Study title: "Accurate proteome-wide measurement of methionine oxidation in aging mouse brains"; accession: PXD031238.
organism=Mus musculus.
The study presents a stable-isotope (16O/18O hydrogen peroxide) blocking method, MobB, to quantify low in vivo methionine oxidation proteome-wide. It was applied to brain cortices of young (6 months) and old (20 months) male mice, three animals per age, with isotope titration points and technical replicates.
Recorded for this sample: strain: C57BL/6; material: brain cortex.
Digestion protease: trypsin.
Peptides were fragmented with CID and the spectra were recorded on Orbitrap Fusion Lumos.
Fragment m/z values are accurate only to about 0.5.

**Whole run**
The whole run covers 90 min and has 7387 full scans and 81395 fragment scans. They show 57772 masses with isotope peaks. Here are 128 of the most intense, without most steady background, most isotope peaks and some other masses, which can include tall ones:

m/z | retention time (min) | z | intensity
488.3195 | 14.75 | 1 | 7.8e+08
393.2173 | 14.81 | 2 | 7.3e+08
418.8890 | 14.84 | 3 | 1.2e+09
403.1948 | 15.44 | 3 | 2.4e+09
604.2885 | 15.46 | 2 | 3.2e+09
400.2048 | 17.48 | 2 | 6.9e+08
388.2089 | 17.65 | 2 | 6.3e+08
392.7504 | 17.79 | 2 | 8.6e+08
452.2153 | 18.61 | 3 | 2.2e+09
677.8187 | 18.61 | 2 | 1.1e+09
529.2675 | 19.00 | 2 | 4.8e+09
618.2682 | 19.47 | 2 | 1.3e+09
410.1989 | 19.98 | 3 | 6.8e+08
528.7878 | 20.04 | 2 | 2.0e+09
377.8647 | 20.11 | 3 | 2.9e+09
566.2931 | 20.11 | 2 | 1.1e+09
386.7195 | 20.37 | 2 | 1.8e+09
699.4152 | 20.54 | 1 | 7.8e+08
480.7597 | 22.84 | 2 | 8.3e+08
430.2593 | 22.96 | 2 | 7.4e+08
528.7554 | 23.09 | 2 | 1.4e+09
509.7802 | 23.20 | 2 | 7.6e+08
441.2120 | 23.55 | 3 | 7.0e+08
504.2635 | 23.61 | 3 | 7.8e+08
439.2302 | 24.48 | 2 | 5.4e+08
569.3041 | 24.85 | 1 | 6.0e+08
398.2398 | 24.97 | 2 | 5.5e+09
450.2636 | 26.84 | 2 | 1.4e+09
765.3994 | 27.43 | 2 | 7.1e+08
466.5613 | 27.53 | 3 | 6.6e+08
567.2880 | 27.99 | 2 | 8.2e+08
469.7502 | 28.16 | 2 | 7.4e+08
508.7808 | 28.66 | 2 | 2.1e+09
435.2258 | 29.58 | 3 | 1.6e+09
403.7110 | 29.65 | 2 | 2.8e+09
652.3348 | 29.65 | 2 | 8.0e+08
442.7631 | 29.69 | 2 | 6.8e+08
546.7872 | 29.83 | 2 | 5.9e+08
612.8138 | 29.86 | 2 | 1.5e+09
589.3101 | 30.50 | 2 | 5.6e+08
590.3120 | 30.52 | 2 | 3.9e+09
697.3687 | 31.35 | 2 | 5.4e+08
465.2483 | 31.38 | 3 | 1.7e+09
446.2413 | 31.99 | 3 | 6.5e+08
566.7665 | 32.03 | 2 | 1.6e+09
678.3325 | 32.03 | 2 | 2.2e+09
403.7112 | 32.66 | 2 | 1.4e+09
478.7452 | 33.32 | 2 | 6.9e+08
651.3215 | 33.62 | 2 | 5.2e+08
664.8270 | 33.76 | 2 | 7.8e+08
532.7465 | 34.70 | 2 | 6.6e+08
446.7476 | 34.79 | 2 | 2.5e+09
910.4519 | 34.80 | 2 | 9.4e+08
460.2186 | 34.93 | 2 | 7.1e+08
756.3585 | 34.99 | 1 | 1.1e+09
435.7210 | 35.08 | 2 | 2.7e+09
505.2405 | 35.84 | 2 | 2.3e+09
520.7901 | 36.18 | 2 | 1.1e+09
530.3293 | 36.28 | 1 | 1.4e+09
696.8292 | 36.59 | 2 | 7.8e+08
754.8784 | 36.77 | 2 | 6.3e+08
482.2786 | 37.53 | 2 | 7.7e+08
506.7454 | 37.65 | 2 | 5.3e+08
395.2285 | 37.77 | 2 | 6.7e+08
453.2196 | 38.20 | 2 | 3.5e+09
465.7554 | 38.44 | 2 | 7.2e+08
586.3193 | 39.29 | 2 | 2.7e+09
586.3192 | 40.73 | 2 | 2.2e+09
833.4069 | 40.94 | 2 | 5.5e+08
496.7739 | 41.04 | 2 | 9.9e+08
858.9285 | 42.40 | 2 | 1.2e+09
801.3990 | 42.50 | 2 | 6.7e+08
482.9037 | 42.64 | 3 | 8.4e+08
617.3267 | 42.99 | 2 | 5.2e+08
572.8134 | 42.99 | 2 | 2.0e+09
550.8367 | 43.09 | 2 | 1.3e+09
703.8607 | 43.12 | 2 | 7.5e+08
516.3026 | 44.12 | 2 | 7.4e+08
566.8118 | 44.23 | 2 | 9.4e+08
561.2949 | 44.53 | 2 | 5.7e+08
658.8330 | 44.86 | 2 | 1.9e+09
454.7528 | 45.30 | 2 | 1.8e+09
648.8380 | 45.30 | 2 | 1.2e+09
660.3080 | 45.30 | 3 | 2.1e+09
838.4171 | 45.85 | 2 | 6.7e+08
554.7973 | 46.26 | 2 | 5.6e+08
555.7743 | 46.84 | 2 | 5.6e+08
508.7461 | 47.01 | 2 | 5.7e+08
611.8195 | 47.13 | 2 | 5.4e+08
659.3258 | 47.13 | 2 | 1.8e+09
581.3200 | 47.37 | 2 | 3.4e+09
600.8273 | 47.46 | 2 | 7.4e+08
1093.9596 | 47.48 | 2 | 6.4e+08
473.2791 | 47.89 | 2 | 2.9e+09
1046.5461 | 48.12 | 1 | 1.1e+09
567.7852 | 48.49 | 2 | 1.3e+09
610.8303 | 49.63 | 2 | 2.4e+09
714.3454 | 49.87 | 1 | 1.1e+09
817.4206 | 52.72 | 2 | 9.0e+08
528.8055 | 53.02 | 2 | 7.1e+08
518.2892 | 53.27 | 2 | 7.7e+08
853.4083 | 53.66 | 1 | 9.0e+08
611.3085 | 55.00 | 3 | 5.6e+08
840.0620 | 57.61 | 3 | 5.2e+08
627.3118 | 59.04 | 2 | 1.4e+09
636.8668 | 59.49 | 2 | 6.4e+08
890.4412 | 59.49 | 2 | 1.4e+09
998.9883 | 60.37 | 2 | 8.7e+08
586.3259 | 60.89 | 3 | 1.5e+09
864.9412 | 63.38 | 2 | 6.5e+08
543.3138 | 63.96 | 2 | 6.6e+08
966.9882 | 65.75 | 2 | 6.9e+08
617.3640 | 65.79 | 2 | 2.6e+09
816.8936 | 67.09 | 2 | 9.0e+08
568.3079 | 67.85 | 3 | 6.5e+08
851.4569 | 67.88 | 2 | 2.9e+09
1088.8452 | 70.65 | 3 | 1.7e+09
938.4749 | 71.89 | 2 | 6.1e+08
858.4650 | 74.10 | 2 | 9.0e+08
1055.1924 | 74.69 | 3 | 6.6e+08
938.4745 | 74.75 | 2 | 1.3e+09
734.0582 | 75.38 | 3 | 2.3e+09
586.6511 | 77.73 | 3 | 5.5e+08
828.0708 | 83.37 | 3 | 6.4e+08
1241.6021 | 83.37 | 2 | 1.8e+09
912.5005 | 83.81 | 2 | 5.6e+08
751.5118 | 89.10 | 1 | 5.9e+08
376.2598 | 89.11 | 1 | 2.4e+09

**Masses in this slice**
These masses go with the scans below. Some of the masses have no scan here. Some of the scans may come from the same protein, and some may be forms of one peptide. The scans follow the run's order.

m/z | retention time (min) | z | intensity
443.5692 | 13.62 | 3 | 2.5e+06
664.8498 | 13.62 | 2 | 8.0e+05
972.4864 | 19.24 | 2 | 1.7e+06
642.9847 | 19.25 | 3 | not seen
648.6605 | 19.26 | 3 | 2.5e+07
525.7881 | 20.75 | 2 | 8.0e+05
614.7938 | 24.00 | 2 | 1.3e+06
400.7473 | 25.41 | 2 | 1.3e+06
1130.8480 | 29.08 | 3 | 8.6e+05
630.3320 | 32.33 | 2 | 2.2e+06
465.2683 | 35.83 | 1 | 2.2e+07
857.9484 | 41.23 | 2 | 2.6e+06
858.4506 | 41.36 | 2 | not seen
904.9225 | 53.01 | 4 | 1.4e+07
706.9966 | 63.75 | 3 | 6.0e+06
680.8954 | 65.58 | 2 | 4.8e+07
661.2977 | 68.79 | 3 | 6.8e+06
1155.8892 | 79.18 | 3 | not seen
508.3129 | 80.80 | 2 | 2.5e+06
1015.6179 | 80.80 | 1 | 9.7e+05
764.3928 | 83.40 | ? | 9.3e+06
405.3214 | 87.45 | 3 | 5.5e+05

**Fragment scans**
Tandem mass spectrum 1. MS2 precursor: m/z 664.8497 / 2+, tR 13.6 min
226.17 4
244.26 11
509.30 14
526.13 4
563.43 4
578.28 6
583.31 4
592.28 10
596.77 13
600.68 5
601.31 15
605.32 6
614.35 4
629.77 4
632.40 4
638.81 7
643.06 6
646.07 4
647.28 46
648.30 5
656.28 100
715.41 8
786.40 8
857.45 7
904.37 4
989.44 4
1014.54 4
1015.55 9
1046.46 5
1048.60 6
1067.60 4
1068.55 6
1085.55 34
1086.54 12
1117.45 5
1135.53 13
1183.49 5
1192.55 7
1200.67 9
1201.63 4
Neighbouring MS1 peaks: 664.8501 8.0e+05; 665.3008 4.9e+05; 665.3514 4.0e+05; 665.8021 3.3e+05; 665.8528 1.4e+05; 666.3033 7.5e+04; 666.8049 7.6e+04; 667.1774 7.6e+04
Sequence: KGQGTAAGNQTAPK
Posterior probability: 98%
Interpreted peaks: 656.28 (precursor-H2O^2+), 1085.55 (b12), 1086.54 (b12 13C), 244.26 (y2), 1200.67 (y13), 1015.55 (y11), 715.41 (y7), 786.40 (y8), 857.45 (y9), 1068.55 (b12-NH3), 563.43 (y12-H2O^2+), 1201.63 (y13 13C), 226.17 (y2-H2O), 1014.54 (b11), 614.35 (b7), 1067.60 (b12-H2O)

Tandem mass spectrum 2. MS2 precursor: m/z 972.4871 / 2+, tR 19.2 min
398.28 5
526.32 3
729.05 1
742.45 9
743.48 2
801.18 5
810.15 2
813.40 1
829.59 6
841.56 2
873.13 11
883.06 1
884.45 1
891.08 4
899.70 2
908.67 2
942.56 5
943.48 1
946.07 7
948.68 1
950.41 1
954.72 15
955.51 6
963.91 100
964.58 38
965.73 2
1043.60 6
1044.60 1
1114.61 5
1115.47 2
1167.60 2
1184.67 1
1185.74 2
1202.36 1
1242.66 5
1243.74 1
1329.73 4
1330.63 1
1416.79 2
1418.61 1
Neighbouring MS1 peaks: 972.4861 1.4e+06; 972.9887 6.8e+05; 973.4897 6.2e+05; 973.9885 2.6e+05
Sequence: QASGPSSSGAATTVSEKPGPK
Posterior probability: 99%
Interpreted peaks: 963.91 (precursor-H2O^2+), 873.13 (y19^2+), 742.45 (y7), 829.59 (y18^2+), 1043.60 (y10), 1242.66 (y13), 398.28 (y4), 1114.61 (y11), 942.56 (y9), 801.18 (y17^2+), 1329.73 (y14), 526.32 (y5), 1167.60 (y12-H2O), 841.56 (y8), 1416.79 (y15), 743.48 (y7 13C), 1115.47 (y11 13C), 813.40 (b10-NH3), 1330.63 (y14 13C), 1243.74 (y13 13C), 884.45 (b11-NH3), 943.48 (y9 13C), 1044.60 (y10 13C)

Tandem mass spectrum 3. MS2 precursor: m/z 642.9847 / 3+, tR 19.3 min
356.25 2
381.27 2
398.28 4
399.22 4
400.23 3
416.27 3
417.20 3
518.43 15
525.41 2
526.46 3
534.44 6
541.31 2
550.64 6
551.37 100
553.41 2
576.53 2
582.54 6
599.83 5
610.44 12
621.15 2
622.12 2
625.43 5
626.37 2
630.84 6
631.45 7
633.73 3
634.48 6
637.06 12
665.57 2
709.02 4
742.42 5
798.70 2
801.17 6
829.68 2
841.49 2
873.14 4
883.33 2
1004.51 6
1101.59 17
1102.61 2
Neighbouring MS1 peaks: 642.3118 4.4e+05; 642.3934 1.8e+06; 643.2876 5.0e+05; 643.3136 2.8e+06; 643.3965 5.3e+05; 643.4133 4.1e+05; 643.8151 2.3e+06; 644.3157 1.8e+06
Relative to scan 2, the neutral mass is about 17.03 Da lighter. Recurring here: that scan's y5, y8, y17^2+ and y19^2+.
Sequence: [Gln->pyro-Glu]-QASGPSSSGAATTVSEKPGPK
Posterior probability: 90%
Interpreted peaks: 801.17 (y17^2+), 709.02 (y15^2+), 873.14 (y19^2+), 526.46 (y5), 841.49 (y8)

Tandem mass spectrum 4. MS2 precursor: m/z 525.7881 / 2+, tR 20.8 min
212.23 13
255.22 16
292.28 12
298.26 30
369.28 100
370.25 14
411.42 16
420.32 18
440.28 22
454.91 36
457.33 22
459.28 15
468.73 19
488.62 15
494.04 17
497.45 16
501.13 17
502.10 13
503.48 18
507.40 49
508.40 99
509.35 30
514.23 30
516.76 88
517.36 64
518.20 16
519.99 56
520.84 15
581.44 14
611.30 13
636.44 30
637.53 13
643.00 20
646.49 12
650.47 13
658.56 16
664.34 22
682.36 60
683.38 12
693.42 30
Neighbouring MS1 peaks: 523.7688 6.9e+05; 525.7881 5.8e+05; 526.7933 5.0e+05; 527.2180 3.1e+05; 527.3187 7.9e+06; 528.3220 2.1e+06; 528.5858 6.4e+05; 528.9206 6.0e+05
Sequence: AASQGPVAPPR
Posterior probability: 99%
Interpreted peaks: 369.28 (y3), 516.76 (precursor-H2O^2+), 682.36 (b8), 454.91 (y9^2+), 693.42 (y7), 636.44 (y6), 440.28 (y4), 664.34 (b8-H2O), 411.42 (y8^2+), 370.25 (y3 13C), 637.53 (y6 13C), 611.30 (b7), 683.38 (b8 13C)

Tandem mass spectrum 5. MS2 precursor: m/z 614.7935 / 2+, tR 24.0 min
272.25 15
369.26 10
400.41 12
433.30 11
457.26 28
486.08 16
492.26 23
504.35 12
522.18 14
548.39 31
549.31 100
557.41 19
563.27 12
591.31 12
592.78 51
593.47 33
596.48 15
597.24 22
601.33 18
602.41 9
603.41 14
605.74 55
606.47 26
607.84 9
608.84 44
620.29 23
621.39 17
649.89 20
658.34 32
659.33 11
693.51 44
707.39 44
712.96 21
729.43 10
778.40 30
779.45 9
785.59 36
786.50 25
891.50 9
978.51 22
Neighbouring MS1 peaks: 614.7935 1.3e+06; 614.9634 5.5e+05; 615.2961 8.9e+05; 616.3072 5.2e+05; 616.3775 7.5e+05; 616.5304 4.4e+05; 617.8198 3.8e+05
Sequence: SYSLASGAGGSGSK
Posterior probability: 99%
Interpreted peaks: 605.74 (precursor-H2O^2+), 707.39 (y9), 778.40 (y10), 492.26 (y6), 620.29 (y8), 978.51 (y12), 522.18 (b5), 563.27 (y7), 504.35 (b5-H2O), 591.31 (b6-H2O), 433.30 (b4-H2O), 891.50 (y11), 779.45 (y10 13C)

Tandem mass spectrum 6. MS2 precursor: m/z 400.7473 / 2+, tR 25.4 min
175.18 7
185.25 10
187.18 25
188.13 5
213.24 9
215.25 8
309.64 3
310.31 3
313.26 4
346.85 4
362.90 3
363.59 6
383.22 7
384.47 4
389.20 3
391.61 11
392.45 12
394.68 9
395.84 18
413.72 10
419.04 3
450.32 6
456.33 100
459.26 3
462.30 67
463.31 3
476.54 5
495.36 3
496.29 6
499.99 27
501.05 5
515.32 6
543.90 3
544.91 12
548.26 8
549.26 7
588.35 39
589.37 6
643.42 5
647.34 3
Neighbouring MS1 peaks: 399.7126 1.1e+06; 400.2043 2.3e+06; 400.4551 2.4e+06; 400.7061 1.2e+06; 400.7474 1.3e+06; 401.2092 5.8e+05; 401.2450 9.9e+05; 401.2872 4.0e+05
Sequence: VLQAELK
Posterior probability: 10%
Not ruled out: VLEAIQK - 10%; VLEQLAK - 5%
Interpreted peaks (first sequence): 588.35 (y5), 391.61 (precursor-H2O^2+), 185.25 (a2), 213.24 (b2), 589.37 (y5 13C), 313.26 (a3), 389.20 (y3)

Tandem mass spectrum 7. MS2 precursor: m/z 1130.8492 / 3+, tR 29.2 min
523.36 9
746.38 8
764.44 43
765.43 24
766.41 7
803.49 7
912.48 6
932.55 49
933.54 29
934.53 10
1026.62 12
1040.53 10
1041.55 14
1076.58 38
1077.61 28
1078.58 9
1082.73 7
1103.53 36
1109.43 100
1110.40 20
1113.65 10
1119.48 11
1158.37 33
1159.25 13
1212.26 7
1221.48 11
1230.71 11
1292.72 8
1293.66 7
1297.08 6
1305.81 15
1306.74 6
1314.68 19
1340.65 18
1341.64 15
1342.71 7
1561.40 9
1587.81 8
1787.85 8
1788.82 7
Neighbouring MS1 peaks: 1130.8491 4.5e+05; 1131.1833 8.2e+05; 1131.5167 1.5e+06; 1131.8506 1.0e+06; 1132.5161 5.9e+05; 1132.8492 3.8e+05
Sequence: NRPETSLNQSNVTTEDM[Oxidation]YTN[Deamidated]GSPAPGSPAHAK picked at isotope +2
Posterior probability: 85%
Interpreted peaks: 932.55 (y10), 764.44 (y8), 1076.58 (y12), 933.54 (y10 13C), 1077.61 (y12 13C), 765.43 (y8 13C), 1340.65 (b12), 1341.64 (b12 13C), 1040.53 (b9), 523.36 (y5), 746.38 (y8-H2O), 1292.72 (y14), 1293.66 (y14 13C), 912.48 (b8)

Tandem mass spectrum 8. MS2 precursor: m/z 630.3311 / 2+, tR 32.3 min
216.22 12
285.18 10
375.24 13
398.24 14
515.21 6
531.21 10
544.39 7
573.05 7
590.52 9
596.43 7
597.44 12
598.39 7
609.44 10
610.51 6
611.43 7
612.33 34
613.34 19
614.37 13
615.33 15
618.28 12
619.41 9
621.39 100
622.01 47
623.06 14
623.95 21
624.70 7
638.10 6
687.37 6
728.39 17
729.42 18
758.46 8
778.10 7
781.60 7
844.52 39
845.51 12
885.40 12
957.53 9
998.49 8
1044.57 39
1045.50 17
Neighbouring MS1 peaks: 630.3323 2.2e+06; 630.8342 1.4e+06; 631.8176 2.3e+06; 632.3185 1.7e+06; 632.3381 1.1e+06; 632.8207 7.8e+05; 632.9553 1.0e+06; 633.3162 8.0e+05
Sequence: SQSIDTPGVISR
Posterior probability: 99%
Interpreted peaks: 621.39 (precursor-H2O^2+), 1044.57 (y10), 844.52 (y8), 729.42 (y7), 1045.50 (y10 13C), 615.33 (b6-NH3), 398.24 (b4-H2O), 375.24 (y3), 885.40 (b9), 845.51 (y8 13C), 216.22 (b2), 531.21 (b5), 285.18 (b3-H2O), 957.53 (y9), 998.49 (b10), 611.43 (y6-NH3)

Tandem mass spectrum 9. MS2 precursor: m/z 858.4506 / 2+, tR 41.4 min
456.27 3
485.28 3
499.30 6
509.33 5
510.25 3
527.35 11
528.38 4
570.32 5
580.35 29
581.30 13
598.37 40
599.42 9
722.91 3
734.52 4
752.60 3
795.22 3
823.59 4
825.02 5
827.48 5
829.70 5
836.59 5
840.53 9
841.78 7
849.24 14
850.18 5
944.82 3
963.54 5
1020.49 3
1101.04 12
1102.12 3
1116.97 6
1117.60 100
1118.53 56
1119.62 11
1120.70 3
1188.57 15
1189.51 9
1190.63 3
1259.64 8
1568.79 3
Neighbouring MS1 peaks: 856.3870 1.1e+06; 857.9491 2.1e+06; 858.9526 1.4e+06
Sequence: TAVLAAAPGPAEAGM[Oxidation]LEK picked at isotope +3
Posterior probability: 80%
Interpreted peaks: 598.37 (b7), 580.35 (b7-H2O), 581.30 (b7-H2O 13C), 527.35 (b6), 599.42 (b7 13C), 499.30 (a6), 509.33 (b6-H2O), 570.32 (a7), 734.52 (b9-H2O), 528.38 (b6 13C), 752.60 (b9), 456.27 (b5)

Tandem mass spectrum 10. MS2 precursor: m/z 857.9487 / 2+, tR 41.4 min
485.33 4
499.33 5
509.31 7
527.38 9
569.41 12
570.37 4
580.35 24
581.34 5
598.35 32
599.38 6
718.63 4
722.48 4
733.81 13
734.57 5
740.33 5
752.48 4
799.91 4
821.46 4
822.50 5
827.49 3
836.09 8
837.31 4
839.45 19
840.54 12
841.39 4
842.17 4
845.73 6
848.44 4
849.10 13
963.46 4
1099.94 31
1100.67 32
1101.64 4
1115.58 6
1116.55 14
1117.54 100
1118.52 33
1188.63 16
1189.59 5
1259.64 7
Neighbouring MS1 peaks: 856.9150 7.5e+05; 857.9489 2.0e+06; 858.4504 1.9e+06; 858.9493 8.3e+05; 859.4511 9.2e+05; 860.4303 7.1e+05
Sequence: TAVLAAAP[Oxidation]GPAEAGMLEK picked at isotope +2
Posterior probability: 35%
Not ruled out: TAVLAAAPGPAEAGM[Oxidation]LEK picked at isotope +2 - 25%
Interpreted peaks (first sequence): 598.35 (b7), 580.35 (b7-H2O), 527.38 (b6), 509.31 (b6-H2O), 599.38 (b7 13C), 1115.58 (y11), 581.34 (b7-H2O 13C), 499.33 (a6)

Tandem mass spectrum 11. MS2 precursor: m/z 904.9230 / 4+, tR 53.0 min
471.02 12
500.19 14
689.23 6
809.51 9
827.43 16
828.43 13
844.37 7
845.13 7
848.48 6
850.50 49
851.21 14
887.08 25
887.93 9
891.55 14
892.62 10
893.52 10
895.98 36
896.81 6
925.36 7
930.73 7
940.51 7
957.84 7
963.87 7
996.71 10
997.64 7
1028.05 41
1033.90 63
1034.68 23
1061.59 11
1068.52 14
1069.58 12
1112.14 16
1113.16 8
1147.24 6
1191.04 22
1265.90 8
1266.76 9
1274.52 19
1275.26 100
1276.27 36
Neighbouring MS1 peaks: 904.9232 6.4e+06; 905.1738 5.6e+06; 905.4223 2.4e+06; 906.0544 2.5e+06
Sequence: EATDTPIVIQPASATETTQLTADSHPSYHTDGFN[Deamidated]
Posterior probability: 65%
Not ruled out: EATDTPIVIQPASATETTQLTADSHPSYHTDGFN picked at isotope +1 - 15%
Interpreted peaks (first sequence): 1275.26 (y24^2+), 1033.90 (y29^3+), 850.50 (y24^3+), 895.98 (y16^2+), 1191.04 (y22^2+), 1112.14 (y20^2+), 827.43 (b8), 500.19 (b5-H2O), 1068.52 (b10), 471.02 (b9^2+ or y8^2+), 1061.59 (y19^2+), 809.51 (b8-H2O), 940.51 (b9), 963.87 (y27^3+), 689.23 (y12^2+)

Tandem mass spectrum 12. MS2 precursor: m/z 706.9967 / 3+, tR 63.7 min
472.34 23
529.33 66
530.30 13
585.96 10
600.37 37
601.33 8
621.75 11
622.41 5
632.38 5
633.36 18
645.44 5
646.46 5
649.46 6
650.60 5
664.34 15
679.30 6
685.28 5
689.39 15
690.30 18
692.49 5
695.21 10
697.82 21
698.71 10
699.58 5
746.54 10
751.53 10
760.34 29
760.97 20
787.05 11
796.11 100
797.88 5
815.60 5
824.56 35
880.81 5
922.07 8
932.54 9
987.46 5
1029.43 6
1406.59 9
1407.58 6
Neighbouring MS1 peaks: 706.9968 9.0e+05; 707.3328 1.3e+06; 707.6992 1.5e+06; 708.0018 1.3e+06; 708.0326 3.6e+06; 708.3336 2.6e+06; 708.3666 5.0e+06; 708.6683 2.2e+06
Sequence: EHINLGC[Trioxidation]DVDFDIAGPSIR
Posterior probability: 35%
Interpreted peaks: 796.11 (b14^2+), 529.33 (y5), 600.37 (y6), 824.56 (b15^2+), 760.34 (b13^2+), 472.34 (y4), 664.34 (b6), 530.30 (y5 13C), 787.05 (b14-H2O^2+), 751.53 (b13-H2O^2+), 1406.59 (b12), 601.33 (y6 13C), 1029.43 (b9), 1407.58 (b12 13C), 815.60 (b15-H2O^2+)

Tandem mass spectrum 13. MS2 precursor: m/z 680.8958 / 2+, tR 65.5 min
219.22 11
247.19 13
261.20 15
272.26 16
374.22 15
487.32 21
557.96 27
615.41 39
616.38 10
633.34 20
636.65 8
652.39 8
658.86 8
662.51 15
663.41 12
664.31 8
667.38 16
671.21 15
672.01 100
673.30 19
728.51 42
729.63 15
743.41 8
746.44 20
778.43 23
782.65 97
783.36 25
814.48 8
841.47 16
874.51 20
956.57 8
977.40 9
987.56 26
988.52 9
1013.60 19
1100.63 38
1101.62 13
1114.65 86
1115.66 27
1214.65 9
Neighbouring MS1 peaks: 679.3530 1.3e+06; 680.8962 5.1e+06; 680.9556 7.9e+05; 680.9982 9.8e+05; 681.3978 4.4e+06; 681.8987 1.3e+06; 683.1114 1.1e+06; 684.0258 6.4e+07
Sequence: FVTGDIIQIINK
Posterior probability: 99%
Interpreted peaks: 672.01 (precursor-H2O^2+), 1114.65 (y10), 728.51 (y6), 615.41 (y5), 1100.63 (b10), 1115.66 (y10 13C), 557.96 (y10^2+), 987.56 (b9), 487.32 (y4), 746.44 (b7), 633.34 (b6), 874.51 (b8), 1013.60 (y9), 841.47 (y7), 374.22 (y3), 261.20 (y2), 729.63 (y6 13C), 247.19 (b2), 1101.62 (b10 13C), 219.22 (a2), 616.38 (y5 13C), 988.52 (b9 13C), 1214.65 (b11), 956.57 (y8)

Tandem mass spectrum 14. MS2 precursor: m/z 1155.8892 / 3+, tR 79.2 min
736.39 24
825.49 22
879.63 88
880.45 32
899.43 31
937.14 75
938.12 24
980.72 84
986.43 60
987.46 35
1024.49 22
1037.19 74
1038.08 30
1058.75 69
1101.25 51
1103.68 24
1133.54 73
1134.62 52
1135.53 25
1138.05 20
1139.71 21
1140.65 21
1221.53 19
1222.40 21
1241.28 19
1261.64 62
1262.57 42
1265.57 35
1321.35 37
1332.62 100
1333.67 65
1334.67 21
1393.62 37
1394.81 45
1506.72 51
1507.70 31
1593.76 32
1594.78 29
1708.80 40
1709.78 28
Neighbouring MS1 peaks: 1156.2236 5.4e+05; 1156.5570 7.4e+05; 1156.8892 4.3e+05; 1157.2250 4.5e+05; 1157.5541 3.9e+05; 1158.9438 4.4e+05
Sequence: M[Oxidation]ISQEAFAQQLQLSDPQTVAGAFSYFQQDAK picked at isotope +2
Posterior probability: 90%
Interpreted peaks: 1332.62 (y12), 879.63 (y16^2+), 980.72 (y18^2+), 937.14 (y17^2+), 1037.19 (y19^2+), 1133.54 (y9), 1333.67 (y12 13C), 1261.64 (y11), 986.43 (y8), 1134.62 (y9 13C), 1101.25 (y20^2+), 1394.81 (y25^2+), 1262.57 (y11 13C), 1321.35 (y24^2+), 987.46 (y8 13C), 899.43 (y7), 736.39 (y6), 1221.53 (y22^2+)

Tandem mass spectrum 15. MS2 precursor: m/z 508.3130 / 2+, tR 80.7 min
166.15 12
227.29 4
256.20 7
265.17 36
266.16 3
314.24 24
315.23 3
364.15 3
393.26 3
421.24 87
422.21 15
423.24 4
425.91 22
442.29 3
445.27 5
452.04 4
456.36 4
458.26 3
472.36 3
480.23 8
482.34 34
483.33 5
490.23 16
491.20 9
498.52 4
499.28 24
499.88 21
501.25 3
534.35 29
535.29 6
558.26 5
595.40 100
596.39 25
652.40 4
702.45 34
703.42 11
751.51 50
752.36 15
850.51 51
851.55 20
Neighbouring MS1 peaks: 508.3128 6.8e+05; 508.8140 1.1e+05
Sequence: LLSPALGVVF
Posterior probability: 99%
Interpreted peaks: 595.40 (b6), 421.24 (y4), 850.51 (b9), 751.51 (b8), 265.17 (y2), 482.34 (b5), 702.45 (y7), 534.35 (y5), 596.39 (b6 13C), 499.28 (precursor-H2O^2+), 314.24 (b3), 851.55 (b9 13C), 422.21 (y4 13C), 752.36 (b8 13C), 166.15 (y1), 703.42 (y7 13C), 535.29 (y5 13C), 483.33 (b5 13C), 652.40 (b7), 227.29 (b2), 364.15 (y3), 393.26 (b4-H2O)

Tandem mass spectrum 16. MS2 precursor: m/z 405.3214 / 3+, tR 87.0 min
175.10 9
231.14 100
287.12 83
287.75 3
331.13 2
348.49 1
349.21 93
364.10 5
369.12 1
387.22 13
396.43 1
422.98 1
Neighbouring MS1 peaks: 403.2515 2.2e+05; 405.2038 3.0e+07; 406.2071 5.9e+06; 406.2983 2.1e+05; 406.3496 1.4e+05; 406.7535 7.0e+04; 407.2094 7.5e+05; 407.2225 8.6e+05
Sequence: unassigned

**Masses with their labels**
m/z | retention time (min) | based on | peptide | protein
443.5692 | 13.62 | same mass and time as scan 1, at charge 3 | KGQGTAAGNQTAPK | Fkbp15
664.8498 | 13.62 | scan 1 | KGQGTAAGNQTAPK | Fkbp15
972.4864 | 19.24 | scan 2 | QASGPSSSGAATTVSEKPGPK | Clip2
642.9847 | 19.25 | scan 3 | [Gln->pyro-Glu]-QASGPSSSGAATTVSEKPGPK | Clip2
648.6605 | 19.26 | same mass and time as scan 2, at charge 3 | QASGPSSSGAATTVSEKPGPK | Clip2
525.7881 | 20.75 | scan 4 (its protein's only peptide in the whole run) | AASQGPVAPPR | Tmem74b (rests on one peptide)
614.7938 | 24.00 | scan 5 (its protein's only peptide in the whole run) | SYSLASGAGGSGSK | Rab40c (rests on one peptide)
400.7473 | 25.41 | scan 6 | VLQAELK (only a guess) | Acaca, if the peptide is right
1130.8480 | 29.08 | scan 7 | NRPETSLNQSNVTTEDM[Oxidation]YTN[Deamidated]GSPAPGSPAHAK picked at isotope +2 | Mpp1
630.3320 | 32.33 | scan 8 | SQSIDTPGVISR | Sin3a
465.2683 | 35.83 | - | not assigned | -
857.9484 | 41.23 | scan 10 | TAVLAAAP[Oxidation]GPAEAGMLEK picked at isotope +2 (only a guess) | Prkag2, if the peptide is right
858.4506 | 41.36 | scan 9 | TAVLAAAPGPAEAGM[Oxidation]LEK picked at isotope +3 (uncertain) | Prkag2, if the peptide is right
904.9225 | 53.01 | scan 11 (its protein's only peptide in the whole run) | EATDTPIVIQPASATETTQLTADSHPSYHTDGFN[Deamidated] (uncertain) | Dnajc5, if the peptide is right (rests on one peptide)
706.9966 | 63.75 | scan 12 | EHINLGC[Trioxidation]DVDFDIAGPSIR (only a guess) | Vdac1, if the peptide is right
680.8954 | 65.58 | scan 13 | FVTGDIIQIINK | Mpp1
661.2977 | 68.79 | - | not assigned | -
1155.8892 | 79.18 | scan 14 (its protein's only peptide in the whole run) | M[Oxidation]ISQEAFAQQLQLSDPQTVAGAFSYFQQDAK picked at isotope +2 | Lpcat4 (rests on one peptide)
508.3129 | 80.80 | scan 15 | LLSPALGVVF | Map1s
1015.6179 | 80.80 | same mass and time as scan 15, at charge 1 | LLSPALGVVF | Map1s
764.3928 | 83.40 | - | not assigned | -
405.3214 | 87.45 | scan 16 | not assigned | -

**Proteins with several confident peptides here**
- Scans 7 and 13: 2 peptides of 55 kDa erythrocyte membrane protein (Mpp1, P70290). These scans cover residues 31-62 and 186-197 of its 466 residues.